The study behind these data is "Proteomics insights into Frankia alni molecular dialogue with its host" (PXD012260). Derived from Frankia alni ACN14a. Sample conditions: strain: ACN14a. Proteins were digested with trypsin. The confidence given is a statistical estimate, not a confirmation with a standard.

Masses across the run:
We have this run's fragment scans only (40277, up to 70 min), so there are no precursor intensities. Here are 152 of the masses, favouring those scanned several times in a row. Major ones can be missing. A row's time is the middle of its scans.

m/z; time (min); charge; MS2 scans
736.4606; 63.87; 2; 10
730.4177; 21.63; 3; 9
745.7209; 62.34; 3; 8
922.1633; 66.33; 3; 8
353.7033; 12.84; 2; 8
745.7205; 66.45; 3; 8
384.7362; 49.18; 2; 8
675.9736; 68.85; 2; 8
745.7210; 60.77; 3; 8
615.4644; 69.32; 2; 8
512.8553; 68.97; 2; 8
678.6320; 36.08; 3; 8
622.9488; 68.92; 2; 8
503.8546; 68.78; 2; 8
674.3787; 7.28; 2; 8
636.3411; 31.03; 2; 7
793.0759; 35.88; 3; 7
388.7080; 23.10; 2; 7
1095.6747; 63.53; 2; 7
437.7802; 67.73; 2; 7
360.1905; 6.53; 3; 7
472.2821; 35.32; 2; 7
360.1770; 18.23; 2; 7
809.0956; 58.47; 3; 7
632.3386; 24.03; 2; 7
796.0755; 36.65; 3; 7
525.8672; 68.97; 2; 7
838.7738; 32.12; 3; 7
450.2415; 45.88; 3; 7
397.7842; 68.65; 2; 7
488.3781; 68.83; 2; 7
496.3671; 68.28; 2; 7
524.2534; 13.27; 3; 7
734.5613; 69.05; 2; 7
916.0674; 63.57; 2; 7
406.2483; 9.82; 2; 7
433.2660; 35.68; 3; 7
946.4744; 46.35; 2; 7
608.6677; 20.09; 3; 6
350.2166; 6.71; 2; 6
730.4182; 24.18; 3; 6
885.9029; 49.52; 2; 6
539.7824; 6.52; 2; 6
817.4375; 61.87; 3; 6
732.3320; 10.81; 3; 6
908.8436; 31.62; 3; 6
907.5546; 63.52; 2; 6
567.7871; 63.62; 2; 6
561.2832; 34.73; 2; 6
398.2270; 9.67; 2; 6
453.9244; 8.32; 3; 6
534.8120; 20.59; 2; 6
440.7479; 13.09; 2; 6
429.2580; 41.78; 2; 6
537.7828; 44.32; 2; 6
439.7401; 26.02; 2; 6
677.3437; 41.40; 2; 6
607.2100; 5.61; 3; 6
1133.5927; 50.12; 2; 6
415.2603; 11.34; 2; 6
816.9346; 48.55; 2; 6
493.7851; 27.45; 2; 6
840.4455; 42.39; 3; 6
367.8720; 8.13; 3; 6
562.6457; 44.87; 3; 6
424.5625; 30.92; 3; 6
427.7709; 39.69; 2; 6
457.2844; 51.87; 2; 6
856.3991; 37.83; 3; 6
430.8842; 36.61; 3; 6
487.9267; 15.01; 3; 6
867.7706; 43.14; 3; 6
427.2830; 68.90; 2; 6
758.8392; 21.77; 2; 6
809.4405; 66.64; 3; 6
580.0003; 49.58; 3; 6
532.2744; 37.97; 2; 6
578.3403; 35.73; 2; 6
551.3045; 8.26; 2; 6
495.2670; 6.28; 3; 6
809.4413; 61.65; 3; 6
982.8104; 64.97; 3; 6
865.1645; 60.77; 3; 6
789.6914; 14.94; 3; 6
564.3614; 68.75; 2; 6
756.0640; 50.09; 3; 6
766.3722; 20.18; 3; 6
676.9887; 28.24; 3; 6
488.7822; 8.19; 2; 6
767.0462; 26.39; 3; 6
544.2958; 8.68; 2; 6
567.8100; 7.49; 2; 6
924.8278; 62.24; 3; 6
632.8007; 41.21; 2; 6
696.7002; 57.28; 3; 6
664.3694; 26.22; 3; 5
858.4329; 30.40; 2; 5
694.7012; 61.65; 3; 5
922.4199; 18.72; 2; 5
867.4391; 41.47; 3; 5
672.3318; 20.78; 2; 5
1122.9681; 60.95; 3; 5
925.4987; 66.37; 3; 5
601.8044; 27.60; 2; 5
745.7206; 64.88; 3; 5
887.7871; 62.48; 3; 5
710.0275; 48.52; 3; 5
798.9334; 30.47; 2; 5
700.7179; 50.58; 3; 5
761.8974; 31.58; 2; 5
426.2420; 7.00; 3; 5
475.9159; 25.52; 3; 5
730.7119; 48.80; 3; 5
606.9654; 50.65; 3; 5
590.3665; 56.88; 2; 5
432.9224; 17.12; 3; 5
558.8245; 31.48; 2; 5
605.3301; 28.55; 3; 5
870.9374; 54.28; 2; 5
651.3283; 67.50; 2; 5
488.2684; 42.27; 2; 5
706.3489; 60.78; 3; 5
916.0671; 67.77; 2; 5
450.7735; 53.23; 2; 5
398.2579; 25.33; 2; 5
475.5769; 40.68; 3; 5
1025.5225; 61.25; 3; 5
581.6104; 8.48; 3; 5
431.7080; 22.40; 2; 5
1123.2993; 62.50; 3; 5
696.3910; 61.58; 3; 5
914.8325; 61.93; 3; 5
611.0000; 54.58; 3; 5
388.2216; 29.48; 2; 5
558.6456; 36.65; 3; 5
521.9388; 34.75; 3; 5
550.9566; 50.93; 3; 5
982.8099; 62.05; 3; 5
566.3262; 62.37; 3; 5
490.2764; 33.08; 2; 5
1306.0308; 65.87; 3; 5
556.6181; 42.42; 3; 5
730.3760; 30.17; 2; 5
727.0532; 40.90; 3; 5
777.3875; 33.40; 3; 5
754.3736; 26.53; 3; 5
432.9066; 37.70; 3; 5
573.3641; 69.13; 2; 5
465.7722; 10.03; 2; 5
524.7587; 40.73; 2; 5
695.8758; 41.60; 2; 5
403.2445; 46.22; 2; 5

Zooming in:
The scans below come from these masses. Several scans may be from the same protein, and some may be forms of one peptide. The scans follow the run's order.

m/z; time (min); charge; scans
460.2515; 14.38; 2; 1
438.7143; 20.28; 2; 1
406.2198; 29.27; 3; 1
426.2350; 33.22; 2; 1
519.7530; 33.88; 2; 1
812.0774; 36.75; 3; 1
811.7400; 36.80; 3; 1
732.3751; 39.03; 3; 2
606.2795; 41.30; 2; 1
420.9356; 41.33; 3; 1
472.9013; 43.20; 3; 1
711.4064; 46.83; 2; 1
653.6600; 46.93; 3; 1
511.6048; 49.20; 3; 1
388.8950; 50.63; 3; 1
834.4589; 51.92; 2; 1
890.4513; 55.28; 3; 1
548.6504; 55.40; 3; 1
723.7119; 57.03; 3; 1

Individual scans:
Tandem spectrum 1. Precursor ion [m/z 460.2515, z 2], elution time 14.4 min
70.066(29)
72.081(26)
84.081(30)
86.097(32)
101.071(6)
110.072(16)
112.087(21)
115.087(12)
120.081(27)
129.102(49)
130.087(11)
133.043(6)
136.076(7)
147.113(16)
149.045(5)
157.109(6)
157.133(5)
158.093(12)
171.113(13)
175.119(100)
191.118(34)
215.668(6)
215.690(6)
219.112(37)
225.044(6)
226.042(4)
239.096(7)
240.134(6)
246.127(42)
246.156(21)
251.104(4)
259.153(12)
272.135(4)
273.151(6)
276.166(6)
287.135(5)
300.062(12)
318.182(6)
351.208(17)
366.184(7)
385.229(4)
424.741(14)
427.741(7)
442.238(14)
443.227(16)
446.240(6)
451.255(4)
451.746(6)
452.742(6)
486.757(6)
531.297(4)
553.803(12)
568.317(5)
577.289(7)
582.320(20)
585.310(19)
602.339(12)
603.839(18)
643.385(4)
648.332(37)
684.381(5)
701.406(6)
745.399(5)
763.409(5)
Annotated peaks: none
Top candidate: no reliable match

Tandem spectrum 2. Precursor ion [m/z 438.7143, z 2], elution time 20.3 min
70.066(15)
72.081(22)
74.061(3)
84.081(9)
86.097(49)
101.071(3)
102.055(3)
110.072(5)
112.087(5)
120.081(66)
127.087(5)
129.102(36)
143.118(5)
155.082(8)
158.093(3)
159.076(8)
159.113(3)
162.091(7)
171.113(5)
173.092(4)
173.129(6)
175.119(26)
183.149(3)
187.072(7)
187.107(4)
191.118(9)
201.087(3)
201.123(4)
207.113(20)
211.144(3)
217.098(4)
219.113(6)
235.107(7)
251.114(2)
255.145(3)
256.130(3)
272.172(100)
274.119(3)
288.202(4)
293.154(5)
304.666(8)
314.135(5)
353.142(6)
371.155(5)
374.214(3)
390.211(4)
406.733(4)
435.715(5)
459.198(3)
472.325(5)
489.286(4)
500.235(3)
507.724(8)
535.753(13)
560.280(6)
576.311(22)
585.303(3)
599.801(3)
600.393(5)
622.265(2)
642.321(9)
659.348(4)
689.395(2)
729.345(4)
Annotated peaks: 175.119 [y1 +R], 272.172 [y2 +P], 585.303 [y5 +PTD], 293.154 [y5²⁺], 642.321 [y6 +G], 729.345 [y7 +S], 235.107 [b2 +FS], 158.093 [y1-NH3], 255.145 [y2-NH3], 217.098 [b2-H2O], 274.119 [b3-H2O], 207.113 [a2], 127.087 [int(GP-CO)], 155.082 [int(GP)], 256.130 [int(GPT)], 314.135 [int(PTD)], 371.155 [int(GPTD)], 70.066 [imm P], 74.061 [imm T], 112.087 [imm R-NH3], 120.081 [imm F]
Top candidate: FSGPTDPR
How sure: almost certain
From: O-Glycosyl hydrolases (FRAAL6295, Q0RCA9)

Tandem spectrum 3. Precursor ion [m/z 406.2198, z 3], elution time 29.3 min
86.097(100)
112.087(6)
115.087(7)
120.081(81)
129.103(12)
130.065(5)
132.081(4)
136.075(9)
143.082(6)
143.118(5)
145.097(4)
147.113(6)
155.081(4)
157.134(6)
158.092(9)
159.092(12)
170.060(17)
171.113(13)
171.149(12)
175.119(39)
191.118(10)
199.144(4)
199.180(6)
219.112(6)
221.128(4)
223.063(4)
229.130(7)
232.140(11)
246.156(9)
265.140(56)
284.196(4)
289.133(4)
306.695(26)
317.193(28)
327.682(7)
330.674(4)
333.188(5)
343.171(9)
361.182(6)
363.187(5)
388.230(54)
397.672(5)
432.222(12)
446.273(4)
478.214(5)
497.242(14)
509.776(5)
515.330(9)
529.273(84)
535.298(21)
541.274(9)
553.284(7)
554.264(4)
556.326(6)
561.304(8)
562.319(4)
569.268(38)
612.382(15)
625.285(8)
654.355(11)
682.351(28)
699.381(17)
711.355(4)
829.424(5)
Annotated peaks: 175.119 [y1 +R], 246.156 [y2 +A], 317.193 [y3 +A], 388.230 [y4 +A], 535.298 [y5 +F], 343.171 [b3 +GER], 569.268 [b5 +PE], 682.351 [b6 +L], 829.424 [b7 +F], 158.092 [y1-NH3], 229.130 [y2-NH3], 541.274 [a5], 654.355 [a6], 115.087 [int(AA-CO)], 143.082 [int(AA)], 191.118 [int(FA-CO)], 219.112 [int(FA)], 86.097 [imm L/I], 112.087 [imm R-NH3], 120.081 [imm F]
Top candidate: GERPELFAAAR
How sure: almost certain
From: FAD-dependent oxidoreductase (FRAAL0734, Q0RSQ3)

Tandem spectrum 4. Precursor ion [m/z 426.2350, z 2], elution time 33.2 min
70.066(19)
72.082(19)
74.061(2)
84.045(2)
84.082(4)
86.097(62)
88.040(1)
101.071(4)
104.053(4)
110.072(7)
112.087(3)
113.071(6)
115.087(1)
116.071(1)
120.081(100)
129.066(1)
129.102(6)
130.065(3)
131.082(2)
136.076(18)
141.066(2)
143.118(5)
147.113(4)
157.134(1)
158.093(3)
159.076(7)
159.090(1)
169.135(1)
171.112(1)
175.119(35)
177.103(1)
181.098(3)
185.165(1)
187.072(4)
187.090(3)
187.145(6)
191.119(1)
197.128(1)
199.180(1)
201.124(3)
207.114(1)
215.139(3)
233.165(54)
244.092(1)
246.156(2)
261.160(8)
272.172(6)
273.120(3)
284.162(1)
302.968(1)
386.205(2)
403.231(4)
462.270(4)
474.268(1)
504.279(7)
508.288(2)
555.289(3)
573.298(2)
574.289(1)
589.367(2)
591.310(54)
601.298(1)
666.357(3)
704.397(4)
Annotated peaks: 175.119 [y1 +R], 403.231 [y3 +LD], 504.279 [y4 +T], 591.310 [y5 +S], 704.397 [y6 +L], 261.160 [b2 +FL], 158.093 [y1-NH3], 273.120 [y2-NH3], 386.205 [y3-NH3], 573.298 [y5-H2O], 574.289 [y5-NH3], 233.165 [a2], 187.145 [int(TL-CO)], 197.128 [int(TL-H2O)], 201.124 [int(LS)], 215.139 [int(TL)], 74.061 [imm T], 86.097 [imm L/I], 88.040 [imm D], 112.087 [imm R-NH3], 120.081 [imm F]
Top candidate: FLSTLDR
How sure: almost certain
From: O-Glycosyl hydrolases (FRAAL6295, Q0RCA9)

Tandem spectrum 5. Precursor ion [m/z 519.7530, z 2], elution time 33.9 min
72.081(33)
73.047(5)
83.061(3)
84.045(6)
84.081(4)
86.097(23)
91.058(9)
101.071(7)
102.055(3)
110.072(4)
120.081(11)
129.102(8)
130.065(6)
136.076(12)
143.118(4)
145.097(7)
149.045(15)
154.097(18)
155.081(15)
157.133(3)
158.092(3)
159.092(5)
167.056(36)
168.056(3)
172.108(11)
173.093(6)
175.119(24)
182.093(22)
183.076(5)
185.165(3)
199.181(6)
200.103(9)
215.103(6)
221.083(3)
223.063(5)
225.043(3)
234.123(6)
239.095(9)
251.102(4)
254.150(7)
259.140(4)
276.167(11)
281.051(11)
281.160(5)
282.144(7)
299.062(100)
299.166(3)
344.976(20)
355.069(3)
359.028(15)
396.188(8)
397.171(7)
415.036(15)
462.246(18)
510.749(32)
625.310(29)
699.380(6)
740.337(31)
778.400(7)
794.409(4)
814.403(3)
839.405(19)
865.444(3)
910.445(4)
Annotated peaks: 175.119 [y1 +R], 276.167 [y2 +T], 462.246 [y3 +W], 625.310 [y4 +Y], 740.337 [y5 +D], 839.405 [y6 +V], 910.445 [y7 +A], 200.103 [b2 +QA], 158.092 [y1-NH3], 259.140 [y2-NH3], 182.093 [b2-H2O], 183.076 [b2-NH3], 281.160 [b3-H2O], 282.144 [b3-NH3], 396.188 [b4-H2O], 397.171 [b4-NH3], 101.071 [a1], 172.108 [a2], 510.749 [p-H2O²⁺], 215.103 [int(VD)], 72.081 [imm V], 84.045 [imm Q-NH3], 136.076 [imm Y], 159.092 [imm W]
Top candidate: QAVDYWTR
How sure: almost certain
From: Helix-turn-helix domain-containing protein (FRAAL6400, Q0RC07)

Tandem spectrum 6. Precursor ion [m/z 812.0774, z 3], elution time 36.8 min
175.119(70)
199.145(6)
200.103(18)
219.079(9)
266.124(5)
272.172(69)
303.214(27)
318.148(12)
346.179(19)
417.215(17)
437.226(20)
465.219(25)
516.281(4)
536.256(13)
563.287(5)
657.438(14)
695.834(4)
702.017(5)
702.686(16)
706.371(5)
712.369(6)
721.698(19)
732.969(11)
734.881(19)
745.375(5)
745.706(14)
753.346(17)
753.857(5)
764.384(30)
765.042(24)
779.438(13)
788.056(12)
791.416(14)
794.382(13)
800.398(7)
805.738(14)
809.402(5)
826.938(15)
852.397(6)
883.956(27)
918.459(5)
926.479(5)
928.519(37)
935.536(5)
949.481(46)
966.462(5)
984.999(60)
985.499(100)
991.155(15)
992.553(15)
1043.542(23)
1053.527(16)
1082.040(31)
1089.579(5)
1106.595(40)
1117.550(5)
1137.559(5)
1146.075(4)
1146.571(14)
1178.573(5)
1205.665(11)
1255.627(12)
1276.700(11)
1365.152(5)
Annotated peaks: 175.119 [y1 +R], 928.519 [y9], 1043.542 [y10 +D], 1255.627 [y12 +PD], 706.371 [y13²⁺ +R], 734.881 [y14²⁺ +G], 791.416 [y15²⁺ +I], 826.938 [y16²⁺ +A], 883.956 [y17²⁺ +N], 949.481 [y18²⁺ +M], 984.999 [y19²⁺ +A], 1053.527 [y20²⁺ +H], 1082.040 [y21²⁺ +G], 1117.550 [y22²⁺ +A], 745.375 [y22³⁺], 1146.075 [y23²⁺ +G], 764.384 [y23³⁺], 788.056 [y24³⁺ +A], 200.103 [b3 +AAG], 465.219 [b6 +AGH], 536.256 [b7 +A], 1178.573 [b13], 695.834 [b15²⁺ +PD], 753.346 [b16²⁺ +D], 1137.559 [y23-NH3²⁺], 437.226 [a6], 805.738 [p-H2O³⁺], 266.124 [int(AGH)], 745.706 [y22³⁺ 13C], 985.499 [y19²⁺ 13C], 1146.571 [y23²⁺ 13C]
Top candidate: AAGAGHAMNAIGRPDDGGVQIALDR as its M+1 isotope
How sure: almost certain
From: FAD-dependent oxidoreductase (FRAAL0734, Q0RSQ3)

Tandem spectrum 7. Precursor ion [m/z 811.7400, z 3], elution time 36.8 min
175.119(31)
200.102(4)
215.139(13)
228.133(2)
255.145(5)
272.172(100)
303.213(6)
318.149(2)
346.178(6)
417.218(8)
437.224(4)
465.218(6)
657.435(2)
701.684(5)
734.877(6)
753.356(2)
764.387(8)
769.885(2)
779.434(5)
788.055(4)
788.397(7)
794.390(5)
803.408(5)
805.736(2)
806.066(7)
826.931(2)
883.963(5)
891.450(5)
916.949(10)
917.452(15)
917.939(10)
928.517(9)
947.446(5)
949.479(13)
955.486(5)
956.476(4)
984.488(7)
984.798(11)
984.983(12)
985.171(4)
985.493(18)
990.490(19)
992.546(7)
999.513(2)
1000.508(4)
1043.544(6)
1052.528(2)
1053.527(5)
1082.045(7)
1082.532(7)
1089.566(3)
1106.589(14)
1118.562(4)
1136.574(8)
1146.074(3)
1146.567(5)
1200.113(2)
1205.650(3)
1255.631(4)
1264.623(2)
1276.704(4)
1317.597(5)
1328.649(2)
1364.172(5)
Annotated peaks: 175.119 [y1 +R], 928.517 [y9], 1043.544 [y10 +D], 1255.631 [y12 +PD], 734.877 [y14²⁺ +GR], 826.931 [y16²⁺ +AI], 883.963 [y17²⁺ +N], 949.479 [y18²⁺ +M], 984.983 [y19²⁺ +A], 1053.527 [y20²⁺ +H], 1082.045 [y21²⁺ +G], 1146.074 [y23²⁺ +GA], 788.055 [y24³⁺ +A], 200.102 [b3 +AAG], 465.218 [b6 +AGH], 753.356 [b16²⁺], 947.446 [b11-H2O], 437.224 [a6], 805.736 [p-H2O³⁺], 806.066 [p-NH3³⁺], 1146.567 [y23²⁺ 13C]
Top candidate: AAGAGHAMNAIGRPDDGGVQIALDR
How sure: almost certain
From: FAD-dependent oxidoreductase (FRAAL0734, Q0RSQ3)

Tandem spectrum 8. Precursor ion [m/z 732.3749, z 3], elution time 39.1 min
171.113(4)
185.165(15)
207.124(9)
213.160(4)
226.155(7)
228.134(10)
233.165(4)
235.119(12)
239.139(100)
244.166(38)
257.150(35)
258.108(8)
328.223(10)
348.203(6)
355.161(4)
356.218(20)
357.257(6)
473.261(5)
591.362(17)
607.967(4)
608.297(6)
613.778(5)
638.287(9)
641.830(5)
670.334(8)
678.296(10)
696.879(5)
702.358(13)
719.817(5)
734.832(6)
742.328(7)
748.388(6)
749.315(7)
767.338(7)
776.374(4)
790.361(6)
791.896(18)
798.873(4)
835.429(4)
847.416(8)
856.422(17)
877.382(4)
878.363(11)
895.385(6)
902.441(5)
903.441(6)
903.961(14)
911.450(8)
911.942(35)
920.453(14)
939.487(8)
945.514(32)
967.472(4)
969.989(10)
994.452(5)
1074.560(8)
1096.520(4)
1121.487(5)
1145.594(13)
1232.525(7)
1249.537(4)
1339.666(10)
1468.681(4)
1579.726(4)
Annotated peaks: none
Top candidate: no confident match

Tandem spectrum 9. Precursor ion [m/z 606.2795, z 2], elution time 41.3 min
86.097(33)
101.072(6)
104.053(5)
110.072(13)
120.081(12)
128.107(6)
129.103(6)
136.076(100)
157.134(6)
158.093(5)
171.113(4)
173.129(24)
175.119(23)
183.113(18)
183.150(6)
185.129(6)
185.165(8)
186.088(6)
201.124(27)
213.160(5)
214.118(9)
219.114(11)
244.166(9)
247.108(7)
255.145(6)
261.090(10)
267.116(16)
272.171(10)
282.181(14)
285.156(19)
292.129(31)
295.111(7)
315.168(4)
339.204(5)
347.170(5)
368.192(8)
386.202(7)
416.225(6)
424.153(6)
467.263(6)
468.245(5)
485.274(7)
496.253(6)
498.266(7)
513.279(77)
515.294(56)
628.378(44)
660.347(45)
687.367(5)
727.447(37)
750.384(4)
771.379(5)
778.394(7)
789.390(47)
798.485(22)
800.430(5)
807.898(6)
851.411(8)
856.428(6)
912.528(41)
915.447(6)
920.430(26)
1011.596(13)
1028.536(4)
Annotated peaks: 175.119 [y1 +R], 272.171 [y2 +P], 416.225 [y4 +GS], 513.279 [y5 +P], 660.347 [y6 +F], 789.390 [y7 +E], 920.430 [y8 +M], 292.129 [b3 +GAY], 158.093 [y1-NH3], 255.145 [y2-NH3], 496.253 [y5-NH3], 771.379 [y7-H2O], 101.072 [a2], 261.090 [int(ME)], 267.116 [int(YM-CO)], 295.111 [int(YM)], 424.153 [int(YME)], 104.053 [imm M], 120.081 [imm F], 136.076 [imm Y]
Top candidate: GAYMEFPGSPR
How sure: almost certain
From: O-Glycosyl hydrolases (FRAAL6295, Q0RCA9)
Apparently also in the isolation window: VTVNAVLPGSVR, 2+, precursor 606.36. Ions: 201.124 [b2], 485.274 [b5], 515.294 [y5], 628.378 [y6], 727.447 [y7], 798.485 [y8], 912.528 [y9], 1011.596 [y10]

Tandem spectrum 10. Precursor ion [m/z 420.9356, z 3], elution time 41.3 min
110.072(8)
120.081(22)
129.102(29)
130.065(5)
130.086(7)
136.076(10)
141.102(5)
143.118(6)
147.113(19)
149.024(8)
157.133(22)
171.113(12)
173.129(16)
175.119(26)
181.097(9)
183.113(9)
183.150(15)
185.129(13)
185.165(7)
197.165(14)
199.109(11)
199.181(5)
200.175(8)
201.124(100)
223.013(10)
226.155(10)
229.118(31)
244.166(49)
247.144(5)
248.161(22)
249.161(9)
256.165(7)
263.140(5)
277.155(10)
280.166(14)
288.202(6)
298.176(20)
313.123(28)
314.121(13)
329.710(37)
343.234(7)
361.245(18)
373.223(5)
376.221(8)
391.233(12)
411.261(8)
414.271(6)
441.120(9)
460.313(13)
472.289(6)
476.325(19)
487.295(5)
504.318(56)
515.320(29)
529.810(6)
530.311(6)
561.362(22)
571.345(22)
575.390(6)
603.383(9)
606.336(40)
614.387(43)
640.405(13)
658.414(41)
Annotated peaks: 147.113 [y1 +K], 248.161 [y2 +T], 361.245 [y3 +L], 460.313 [y4 +V], 561.362 [y5 +T], 658.414 [y6 +P], 329.710 [y6²⁺], 391.233 [b3 +KVY], 504.318 [b4 +L], 603.383 [b5 +V], 129.102 [y1-H2O], 130.086 [y1-NH3], 343.234 [y3-H2O], 640.405 [y6-H2O], 373.223 [b3-H2O], 487.295 [b4-NH3], 200.175 [a2], 476.325 [a4], 575.390 [a5], 280.166 [int(VPT-H2O)], 298.176 [int(VPT)], 376.221 [int(VYL)], 411.261 [int(LVPT)], 136.076 [imm Y]
Top candidate: KVYLVPTVLTK
How sure: almost certain
From: Sucrose-6-phosphate hydrolase (FRAAL5887, Q0RDF7)

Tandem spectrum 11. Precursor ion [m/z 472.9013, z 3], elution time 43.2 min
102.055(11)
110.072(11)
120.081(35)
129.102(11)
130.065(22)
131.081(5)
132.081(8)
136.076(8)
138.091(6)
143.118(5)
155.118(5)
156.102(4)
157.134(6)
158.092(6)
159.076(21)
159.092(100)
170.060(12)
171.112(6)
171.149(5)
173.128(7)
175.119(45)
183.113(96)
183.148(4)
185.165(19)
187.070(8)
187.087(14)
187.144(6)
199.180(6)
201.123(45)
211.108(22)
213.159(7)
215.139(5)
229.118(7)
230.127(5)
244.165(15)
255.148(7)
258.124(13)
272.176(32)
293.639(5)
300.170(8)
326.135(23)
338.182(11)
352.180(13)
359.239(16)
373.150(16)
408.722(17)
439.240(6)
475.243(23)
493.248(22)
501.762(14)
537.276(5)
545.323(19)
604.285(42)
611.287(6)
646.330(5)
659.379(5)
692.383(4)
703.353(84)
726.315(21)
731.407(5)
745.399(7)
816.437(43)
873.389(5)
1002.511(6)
Annotated peaks: 175.119 [y1 +R], 338.182 [y2 +Y], 475.243 [y3 +H], 604.285 [y4 +E], 703.353 [y5 +V], 352.180 [y5²⁺], 816.437 [y6 +I], 408.722 [y6²⁺], 1002.511 [y7 +W], 501.762 [y7²⁺], 537.276 [y8²⁺ +A], 229.118 [b2 +EV], 158.092 [y1-NH3], 293.639 [y4-H2O²⁺], 493.248 [y7-NH3²⁺], 211.108 [b2-H2O], 326.135 [b3-H2O], 102.055 [a1], 201.123 [a2], 159.076 [int(DA-CO)], 185.165 [int(IV-CO)], 187.070 [int(DA)], 213.159 [int(IV)], 230.127 [int(AW-CO)], 258.124 [int(AW)], 272.176 [int(WI-CO)], 300.170 [int(WI)], 373.150 [int(DAW)], 110.072 [imm H], 136.076 [imm Y], 159.092 [imm W]
Top candidate: EVDAWIVEHYR
How sure: almost certain
From: Helix-turn-helix domain-containing protein (FRAAL6400, Q0RC07)

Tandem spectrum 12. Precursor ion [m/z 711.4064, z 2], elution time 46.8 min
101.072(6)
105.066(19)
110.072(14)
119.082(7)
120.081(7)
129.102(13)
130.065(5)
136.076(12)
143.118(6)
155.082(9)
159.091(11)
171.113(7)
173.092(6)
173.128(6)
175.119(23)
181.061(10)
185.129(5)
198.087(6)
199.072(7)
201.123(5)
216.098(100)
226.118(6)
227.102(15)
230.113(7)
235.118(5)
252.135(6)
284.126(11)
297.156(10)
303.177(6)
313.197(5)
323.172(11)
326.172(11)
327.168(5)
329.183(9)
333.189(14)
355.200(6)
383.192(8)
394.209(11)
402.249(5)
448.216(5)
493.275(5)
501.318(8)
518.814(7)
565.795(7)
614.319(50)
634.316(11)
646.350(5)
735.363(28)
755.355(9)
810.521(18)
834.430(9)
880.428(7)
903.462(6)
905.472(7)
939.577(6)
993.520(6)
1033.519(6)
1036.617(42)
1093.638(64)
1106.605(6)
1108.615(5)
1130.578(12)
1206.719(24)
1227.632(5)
Annotated peaks: 175.119 [y1 +R], 303.177 [y2 +Q], 402.249 [y3 +V], 501.318 [y4 +V], 810.521 [y7 +VPI], 1036.617 [y9 +PE], 518.814 [y9²⁺], 1093.638 [y10 +G], 1206.719 [y11 +L], 216.098 [b2 +SQ], 329.183 [b3 +L], 198.087 [b2-H2O], 199.072 [b2-NH3], 143.118 [int(LG-CO)], 155.082 [int(GP)], 171.113 [int(LG)], 227.102 [int(PE)], 284.126 [int(GPE)], 326.172 [int(PEV)], 383.192 [int(GPEV)], 101.072 [imm Q]
Top candidate: SQLGPEVPIVVQR
How sure: almost certain
From: Acyl-CoA synthetase (NDP forming) (FRAAL5694, Q0RDZ0)

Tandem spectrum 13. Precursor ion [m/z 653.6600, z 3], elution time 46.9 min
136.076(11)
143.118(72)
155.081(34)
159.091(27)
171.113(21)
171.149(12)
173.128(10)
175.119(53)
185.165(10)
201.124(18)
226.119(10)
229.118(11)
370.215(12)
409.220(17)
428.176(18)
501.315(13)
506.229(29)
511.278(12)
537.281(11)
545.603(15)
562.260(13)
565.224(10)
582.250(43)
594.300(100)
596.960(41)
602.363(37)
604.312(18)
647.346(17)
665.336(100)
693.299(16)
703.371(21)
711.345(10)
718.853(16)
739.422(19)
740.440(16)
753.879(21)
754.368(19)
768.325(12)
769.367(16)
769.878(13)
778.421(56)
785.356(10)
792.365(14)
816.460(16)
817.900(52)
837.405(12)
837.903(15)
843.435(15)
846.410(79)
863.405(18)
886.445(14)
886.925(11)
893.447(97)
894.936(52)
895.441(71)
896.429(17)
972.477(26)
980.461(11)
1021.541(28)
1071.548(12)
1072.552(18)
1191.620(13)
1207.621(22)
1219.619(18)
Annotated peaks: 175.119 [y1 +R], 409.220 [y3 +AY], 537.281 [y4 +Q], 594.300 [y5 +G], 665.336 [y6 +A], 778.421 [y7 +L], 893.447 [y8 +D], 1021.541 [y9 +K], 511.278 [y9²⁺], 1207.621 [y10 +W], 604.312 [y10²⁺], 718.853 [y12²⁺ +ND], 769.367 [y13²⁺ +T], 817.900 [y14²⁺ +P], 846.410 [y15²⁺ +G], 894.936 [y16²⁺ +P], 596.960 [y16³⁺], 171.113 [b2 +GL], 837.405 [y15-H2O²⁺], 837.903 [y15-NH3²⁺], 143.118 [a2], 155.081 [int(PG)], 201.124 [int(DL-CO)], 229.118 [int(DL)], 428.176 [int(PTND)], 582.250 [int(PGPTND)], 136.076 [imm Y], 159.091 [imm W], 895.441 [y16²⁺ 13C]
Top candidate: GLPGPTNDWKDLAGQAYR
How sure: almost certain
From: O-Glycosyl hydrolases (FRAAL6295, Q0RCA9)
Apparently also in the isolation window: REPGGVDWTVAVMSGNER, 3+, precursor 653.98. Ions: 562.260 [y5], 693.299 [y6], 711.345 [b7], 792.365 [y7], 863.405 [y8]

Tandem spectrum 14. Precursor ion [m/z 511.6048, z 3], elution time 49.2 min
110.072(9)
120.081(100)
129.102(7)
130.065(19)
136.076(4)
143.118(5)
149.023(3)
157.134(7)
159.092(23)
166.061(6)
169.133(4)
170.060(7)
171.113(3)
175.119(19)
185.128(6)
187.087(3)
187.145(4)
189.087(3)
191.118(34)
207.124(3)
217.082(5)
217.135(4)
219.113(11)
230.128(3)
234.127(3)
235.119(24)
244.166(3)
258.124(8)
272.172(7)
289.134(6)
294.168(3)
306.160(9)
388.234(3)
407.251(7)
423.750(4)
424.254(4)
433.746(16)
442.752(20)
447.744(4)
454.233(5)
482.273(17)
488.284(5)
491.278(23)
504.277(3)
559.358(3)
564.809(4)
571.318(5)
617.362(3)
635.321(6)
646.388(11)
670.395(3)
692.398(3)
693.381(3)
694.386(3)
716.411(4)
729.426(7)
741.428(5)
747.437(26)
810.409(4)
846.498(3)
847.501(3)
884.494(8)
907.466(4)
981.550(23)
Annotated peaks: 175.119 [y1 +R], 559.358 [y5], 646.388 [y6 +S], 747.437 [y7 +T], 884.494 [y8 +H], 442.752 [y8²⁺], 981.550 [y9 +P], 491.278 [y9²⁺], 564.809 [y10²⁺ +F], 219.113 [b2 +FA], 729.426 [y7-H2O], 433.746 [y8-H2O²⁺], 482.273 [y9-H2O²⁺], 191.118 [a2], 157.134 [int(AL-CO)], 185.128 [int(AL)], 189.087 [int(TS)], 207.124 [int(PH-CO)], 230.128 [int(AW-CO)], 235.119 [int(PH)], 258.124 [int(AW)], 110.072 [imm H], 120.081 [imm F], 159.092 [imm W]
Top candidate: FAWFPHTSTALVR
How sure: almost certain
From: FAD-dependent oxidoreductase (FRAAL0734, Q0RSQ3)

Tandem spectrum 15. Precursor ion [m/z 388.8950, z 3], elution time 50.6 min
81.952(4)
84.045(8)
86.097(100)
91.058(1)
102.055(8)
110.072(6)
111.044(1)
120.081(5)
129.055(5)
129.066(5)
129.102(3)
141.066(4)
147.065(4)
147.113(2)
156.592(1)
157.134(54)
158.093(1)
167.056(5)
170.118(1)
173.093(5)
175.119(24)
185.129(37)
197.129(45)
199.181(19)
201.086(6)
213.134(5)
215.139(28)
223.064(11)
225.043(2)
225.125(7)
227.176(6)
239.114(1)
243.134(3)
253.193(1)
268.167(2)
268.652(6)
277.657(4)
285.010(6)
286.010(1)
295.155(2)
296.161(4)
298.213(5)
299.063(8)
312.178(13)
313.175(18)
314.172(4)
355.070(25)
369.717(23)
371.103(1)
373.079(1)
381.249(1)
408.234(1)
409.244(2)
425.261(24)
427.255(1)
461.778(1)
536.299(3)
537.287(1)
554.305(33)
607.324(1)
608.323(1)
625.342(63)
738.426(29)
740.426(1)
Annotated peaks: 175.119 [y1 +R], 312.178 [y2 +H], 156.592 [y2²⁺], 425.261 [y3 +L], 213.134 [y3²⁺], 554.305 [y4 +E], 277.657 [y4²⁺], 625.342 [y5 +A], 313.175 [y5²⁺], 738.426 [y6 +L], 369.717 [y6²⁺], 461.778 [y8²⁺ +AL], 243.134 [b2 +EL], 314.172 [b3 +A], 427.255 [b4 +L], 740.426 [b7 +LAE], 158.093 [y1-NH3], 408.234 [y3-NH3], 536.299 [y4-H2O], 268.652 [y4-H2O²⁺], 225.125 [b2-H2O], 296.161 [b3-H2O], 409.244 [b4-H2O], 102.055 [a1], 215.139 [a2], 157.134 [int(LA-CO)], 173.093 [int(AE-CO)], 185.129 [int(LA)], 199.181 [int(LL-CO)], 201.086 [int(AE)], 227.176 [int(LL)], 298.213 [int(LAL)], 84.045 [imm E-H2O], 86.097 [imm L/I], 110.072 [imm H]
Top candidate: ELALLAELHR
How sure: almost certain
From: Sucrose-6-phosphate hydrolase (FRAAL5887, Q0RDF7)

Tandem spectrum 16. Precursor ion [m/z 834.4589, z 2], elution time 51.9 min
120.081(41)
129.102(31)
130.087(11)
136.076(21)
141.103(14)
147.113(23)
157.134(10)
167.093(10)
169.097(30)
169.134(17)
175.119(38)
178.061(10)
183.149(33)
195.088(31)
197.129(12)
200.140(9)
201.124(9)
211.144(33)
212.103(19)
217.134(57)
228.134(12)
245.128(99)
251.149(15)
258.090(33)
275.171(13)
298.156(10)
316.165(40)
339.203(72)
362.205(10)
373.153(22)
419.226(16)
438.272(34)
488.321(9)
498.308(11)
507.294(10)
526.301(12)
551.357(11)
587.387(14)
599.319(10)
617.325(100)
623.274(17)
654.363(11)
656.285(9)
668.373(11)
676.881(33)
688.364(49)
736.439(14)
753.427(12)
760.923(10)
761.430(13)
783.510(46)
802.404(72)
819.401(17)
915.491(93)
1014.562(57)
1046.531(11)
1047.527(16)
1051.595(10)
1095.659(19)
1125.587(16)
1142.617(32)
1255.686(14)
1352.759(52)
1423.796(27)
Annotated peaks: 147.113 [y1 +K], 275.171 [y3 +GA], 362.205 [y4 +S], 419.226 [y5 +G], 617.325 [y7 +PT], 688.364 [y8 +A], 802.404 [y9 +N], 915.491 [y10 +I], 1014.562 [y11 +V], 1142.617 [y12 +Q], 1255.686 [y13 +L], 1352.759 [y14 +P], 676.881 [y14²⁺], 1423.796 [y15 +A], 760.923 [y16²⁺ +P], 245.128 [b2 +FP], 316.165 [b3 +A], 526.301 [b5 +PL], 654.363 [b6 +Q], 753.427 [b7 +V], 1051.595 [b10 +INA], 129.102 [y1-H2O], 130.087 [y1-NH3], 200.140 [y2-H2O], 201.124 [y2-NH3], 599.319 [y7-H2O], 1125.587 [y12-NH3], 668.373 [y14-NH3²⁺], 298.156 [b3-H2O], 217.134 [a2], 498.308 [a5], 141.103 [int(PA-CO)], 169.097 [int(PA)], 183.149 [int(PL-CO)], 211.144 [int(PL)], 228.134 [int(QV)], 339.203 [int(PLQ)], 438.272 [int(PLQV)], 507.294 [int(PAPLQ)], 551.357 [int(PLQVI)], 120.081 [imm F], 761.430 [y16²⁺ 13C]
Top candidate: FPAPLQVINAPTGSGAK
How sure: almost certain
From: Helix-turn-helix domain-containing protein (FRAAL6400, Q0RC07)

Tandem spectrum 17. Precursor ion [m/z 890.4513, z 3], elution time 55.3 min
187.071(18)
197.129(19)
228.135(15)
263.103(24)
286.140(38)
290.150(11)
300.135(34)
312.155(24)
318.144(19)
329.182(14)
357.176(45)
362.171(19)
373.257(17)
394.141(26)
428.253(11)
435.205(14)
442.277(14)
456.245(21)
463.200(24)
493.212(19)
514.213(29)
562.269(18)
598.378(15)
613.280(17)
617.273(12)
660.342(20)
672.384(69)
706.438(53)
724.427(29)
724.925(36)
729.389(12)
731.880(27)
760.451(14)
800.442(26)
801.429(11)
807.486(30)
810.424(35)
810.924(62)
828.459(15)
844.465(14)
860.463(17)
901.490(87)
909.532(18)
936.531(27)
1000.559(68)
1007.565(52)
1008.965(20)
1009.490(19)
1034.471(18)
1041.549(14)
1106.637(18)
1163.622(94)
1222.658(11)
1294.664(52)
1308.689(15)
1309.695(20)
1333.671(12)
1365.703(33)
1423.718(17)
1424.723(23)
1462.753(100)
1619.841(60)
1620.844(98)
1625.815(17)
Annotated peaks: 373.257 [y3 +VVR], 706.438 [y6 +PHV], 807.486 [y7 +T], 936.531 [y8 +E], 1007.565 [y9 +A], 1106.637 [y10 +V], 1308.689 [y12 +SD], 1423.718 [y13 +D], 1619.841 [y15 +PV], 810.424 [y15²⁺], 228.135 [b3 +AVG], 357.176 [b4 +E], 456.245 [b5 +V], 329.182 [a4], 428.253 [a5], 286.140 [int(VGE)], 312.155 [int(PVD)], 362.171 [int(VDF)], 394.141 [int(DFM)], 493.212 [int(VDFM)], 514.213 [int(PVDSD)], 613.280 [int(PVDSDV)], 810.924 [y15²⁺ 13C], 1309.695 [y12 13C], 1424.723 [y13 13C], 1620.844 [y15 13C]
Top candidate: AVGEVVDFMVPVDSDVAETPHVVVR as its M+3 isotope
How sure: highly likely
From: O-Glycosyl hydrolases (FRAAL6295, Q0RCA9)

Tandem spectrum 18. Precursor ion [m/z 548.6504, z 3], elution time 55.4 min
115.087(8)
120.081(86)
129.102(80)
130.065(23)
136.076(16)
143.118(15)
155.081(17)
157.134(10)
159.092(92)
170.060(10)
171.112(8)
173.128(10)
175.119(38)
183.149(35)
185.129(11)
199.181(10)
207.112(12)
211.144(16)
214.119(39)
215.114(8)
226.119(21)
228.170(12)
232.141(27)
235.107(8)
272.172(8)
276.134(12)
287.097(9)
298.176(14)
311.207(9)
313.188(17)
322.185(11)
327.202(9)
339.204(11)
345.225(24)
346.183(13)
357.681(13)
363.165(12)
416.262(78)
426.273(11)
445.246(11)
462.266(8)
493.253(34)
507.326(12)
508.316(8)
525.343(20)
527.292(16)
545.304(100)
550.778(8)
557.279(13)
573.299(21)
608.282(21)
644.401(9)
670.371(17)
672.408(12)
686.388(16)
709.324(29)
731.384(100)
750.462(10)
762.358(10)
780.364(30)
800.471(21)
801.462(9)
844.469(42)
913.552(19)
Annotated peaks: 175.119 [y1 +R], 232.141 [y2 +G], 345.225 [y3 +L], 416.262 [y4 +A], 545.304 [y5 +E], 731.384 [y6 +W], 844.469 [y7 +L], 228.170 [b2 +KV], 525.343 [b5 +PIS], 672.408 [b6 +F], 800.471 [b7 +Q], 913.552 [b8 +L], 215.114 [y2-NH3], 527.292 [y5-H2O], 357.681 [y6-NH3²⁺], 211.144 [b2-NH3], 507.326 [b5-H2O], 508.316 [b5-NH3], 143.118 [int(LG-CO)], 157.134 [int(AL-CO)], 171.112 [int(LG)], 185.129 [int(AL)], 207.112 [int(SF-CO)], 235.107 [int(SF)], 276.134 [int(FQ)], 298.176 [int(PIS)], 363.165 [int(SFQ)], 445.246 [int(PISF)], 686.388 [int(PISFQL)], 120.081 [imm F], 159.092 [imm W]
Top candidate: KVPISFQLWEALGR
How sure: highly likely
From: O-Glycosyl hydrolases (FRAAL6295, Q0RCA9)
Apparently also in the isolation window: VNVLVPGAIATDFGGGR, 3+, precursor 548.30. Ions: 214.119 [b2], 313.188 [b3], 346.183 [y4], 426.273 [b4], 493.253 [y5], 608.282 [y6], 709.324 [y7], 780.364 [y8]

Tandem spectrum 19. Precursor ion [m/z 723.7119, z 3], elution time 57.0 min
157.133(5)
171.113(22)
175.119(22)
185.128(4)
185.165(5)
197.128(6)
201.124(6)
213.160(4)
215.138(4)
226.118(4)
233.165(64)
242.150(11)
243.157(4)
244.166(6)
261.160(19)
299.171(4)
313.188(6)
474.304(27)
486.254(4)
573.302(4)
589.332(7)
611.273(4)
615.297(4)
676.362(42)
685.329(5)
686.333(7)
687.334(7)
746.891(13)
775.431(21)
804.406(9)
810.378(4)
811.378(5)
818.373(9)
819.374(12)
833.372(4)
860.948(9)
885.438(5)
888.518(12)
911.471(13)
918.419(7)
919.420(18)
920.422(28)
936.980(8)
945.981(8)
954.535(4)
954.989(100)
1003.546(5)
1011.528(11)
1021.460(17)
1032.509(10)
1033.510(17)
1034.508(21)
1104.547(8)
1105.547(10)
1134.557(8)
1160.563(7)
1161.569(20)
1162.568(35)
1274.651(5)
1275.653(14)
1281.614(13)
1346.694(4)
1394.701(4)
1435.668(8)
Annotated peaks: 175.119 [y1 +R], 474.304 [y4 +SLV], 589.332 [y5 +D], 676.362 [y6 +S], 775.431 [y7 +V], 888.518 [y8 +L], 1003.546 [y9 +D], 746.891 [y13²⁺], 804.406 [y14²⁺ +D], 860.948 [y15²⁺ +L], 911.471 [y16²⁺ +T], 954.989 [y17²⁺ +S], 1011.528 [y18²⁺ +L], 261.160 [b2 +FL], 1281.614 [b11], 1394.701 [b12 +L], 945.981 [y17-H2O²⁺], 233.165 [a2], 185.165 [int(LV-CO)], 197.128 [int(TL-H2O)], 201.124 [int(LS)], 213.160 [int(LV)], 215.138 [int(TL)]
Top candidate: FLSTLDRFGEDLVSDSLVR
How sure: almost certain
From: O-Glycosyl hydrolases (FRAAL6295, Q0RCA9)

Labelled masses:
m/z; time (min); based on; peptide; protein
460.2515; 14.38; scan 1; unassigned; -
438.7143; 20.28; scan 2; FSGPTDPR; O-Glycosyl hydrolases (Q0RCA9)
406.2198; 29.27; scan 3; GERPELFAAAR; FAD-dependent oxidoreductase (Q0RSQ3)
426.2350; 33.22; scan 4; FLSTLDR; O-Glycosyl hydrolases (Q0RCA9)
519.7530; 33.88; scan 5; QAVDYWTR; Helix-turn-helix domain-containing protein (Q0RC07)
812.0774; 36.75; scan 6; AAGAGHAMNAIGRPDDGGVQIALDR as its M+1 isotope; FAD-dependent oxidoreductase (Q0RSQ3)
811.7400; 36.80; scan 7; AAGAGHAMNAIGRPDDGGVQIALDR; FAD-dependent oxidoreductase (Q0RSQ3)
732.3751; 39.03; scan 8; unassigned; -
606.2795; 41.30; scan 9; GAYMEFPGSPR; O-Glycosyl hydrolases (Q0RCA9)
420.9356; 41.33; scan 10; KVYLVPTVLTK; Sucrose-6-phosphate hydrolase (Q0RDF7)
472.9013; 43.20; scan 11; EVDAWIVEHYR; Helix-turn-helix domain-containing protein (Q0RC07)
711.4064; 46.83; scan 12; SQLGPEVPIVVQR; Acyl-CoA synthetase (NDP forming) (Q0RDZ0)
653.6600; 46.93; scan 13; GLPGPTNDWKDLAGQAYR; O-Glycosyl hydrolases (Q0RCA9)
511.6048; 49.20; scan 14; FAWFPHTSTALVR; FAD-dependent oxidoreductase (Q0RSQ3)
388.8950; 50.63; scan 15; ELALLAELHR; Sucrose-6-phosphate hydrolase (Q0RDF7)
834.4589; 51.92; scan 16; FPAPLQVINAPTGSGAK; Helix-turn-helix domain-containing protein (Q0RC07)
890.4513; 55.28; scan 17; AVGEVVDFMVPVDSDVAETPHVVVR as its M+3 isotope; O-Glycosyl hydrolases (Q0RCA9)
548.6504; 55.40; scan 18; KVPISFQLWEALGR; O-Glycosyl hydrolases (Q0RCA9)
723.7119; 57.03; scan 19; FLSTLDRFGEDLVSDSLVR; O-Glycosyl hydrolases (Q0RCA9)

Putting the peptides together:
- Scans 2, 4, 9, 13, 17, 18 and 19: 7 peptides of O-Glycosyl hydrolases (FRAAL6295, Q0RCA9). These scans cover residues 85-109, 366-379, 427-444, 456-466 and 479-505 of its 594 residues.
- Scans 3, 6, 7 and 14: 3 peptides of FAD-dependent oxidoreductase (FRAAL0734, Q0RSQ3). These scans cover residues 33-57, 144-154 and 204-216 of its 450 residues.
- Scans 5, 11 and 16: 3 peptides of Helix-turn-helix domain-containing protein (FRAAL6400, Q0RC07). These scans cover residues 16-23, 28-44 and 53-63 of its 67 residues.
- Scans 10 and 15: 2 peptides of Sucrose-6-phosphate hydrolase (FRAAL5887, Q0RDF7). These scans cover residues 53-62 and 182-192 of its 280 residues.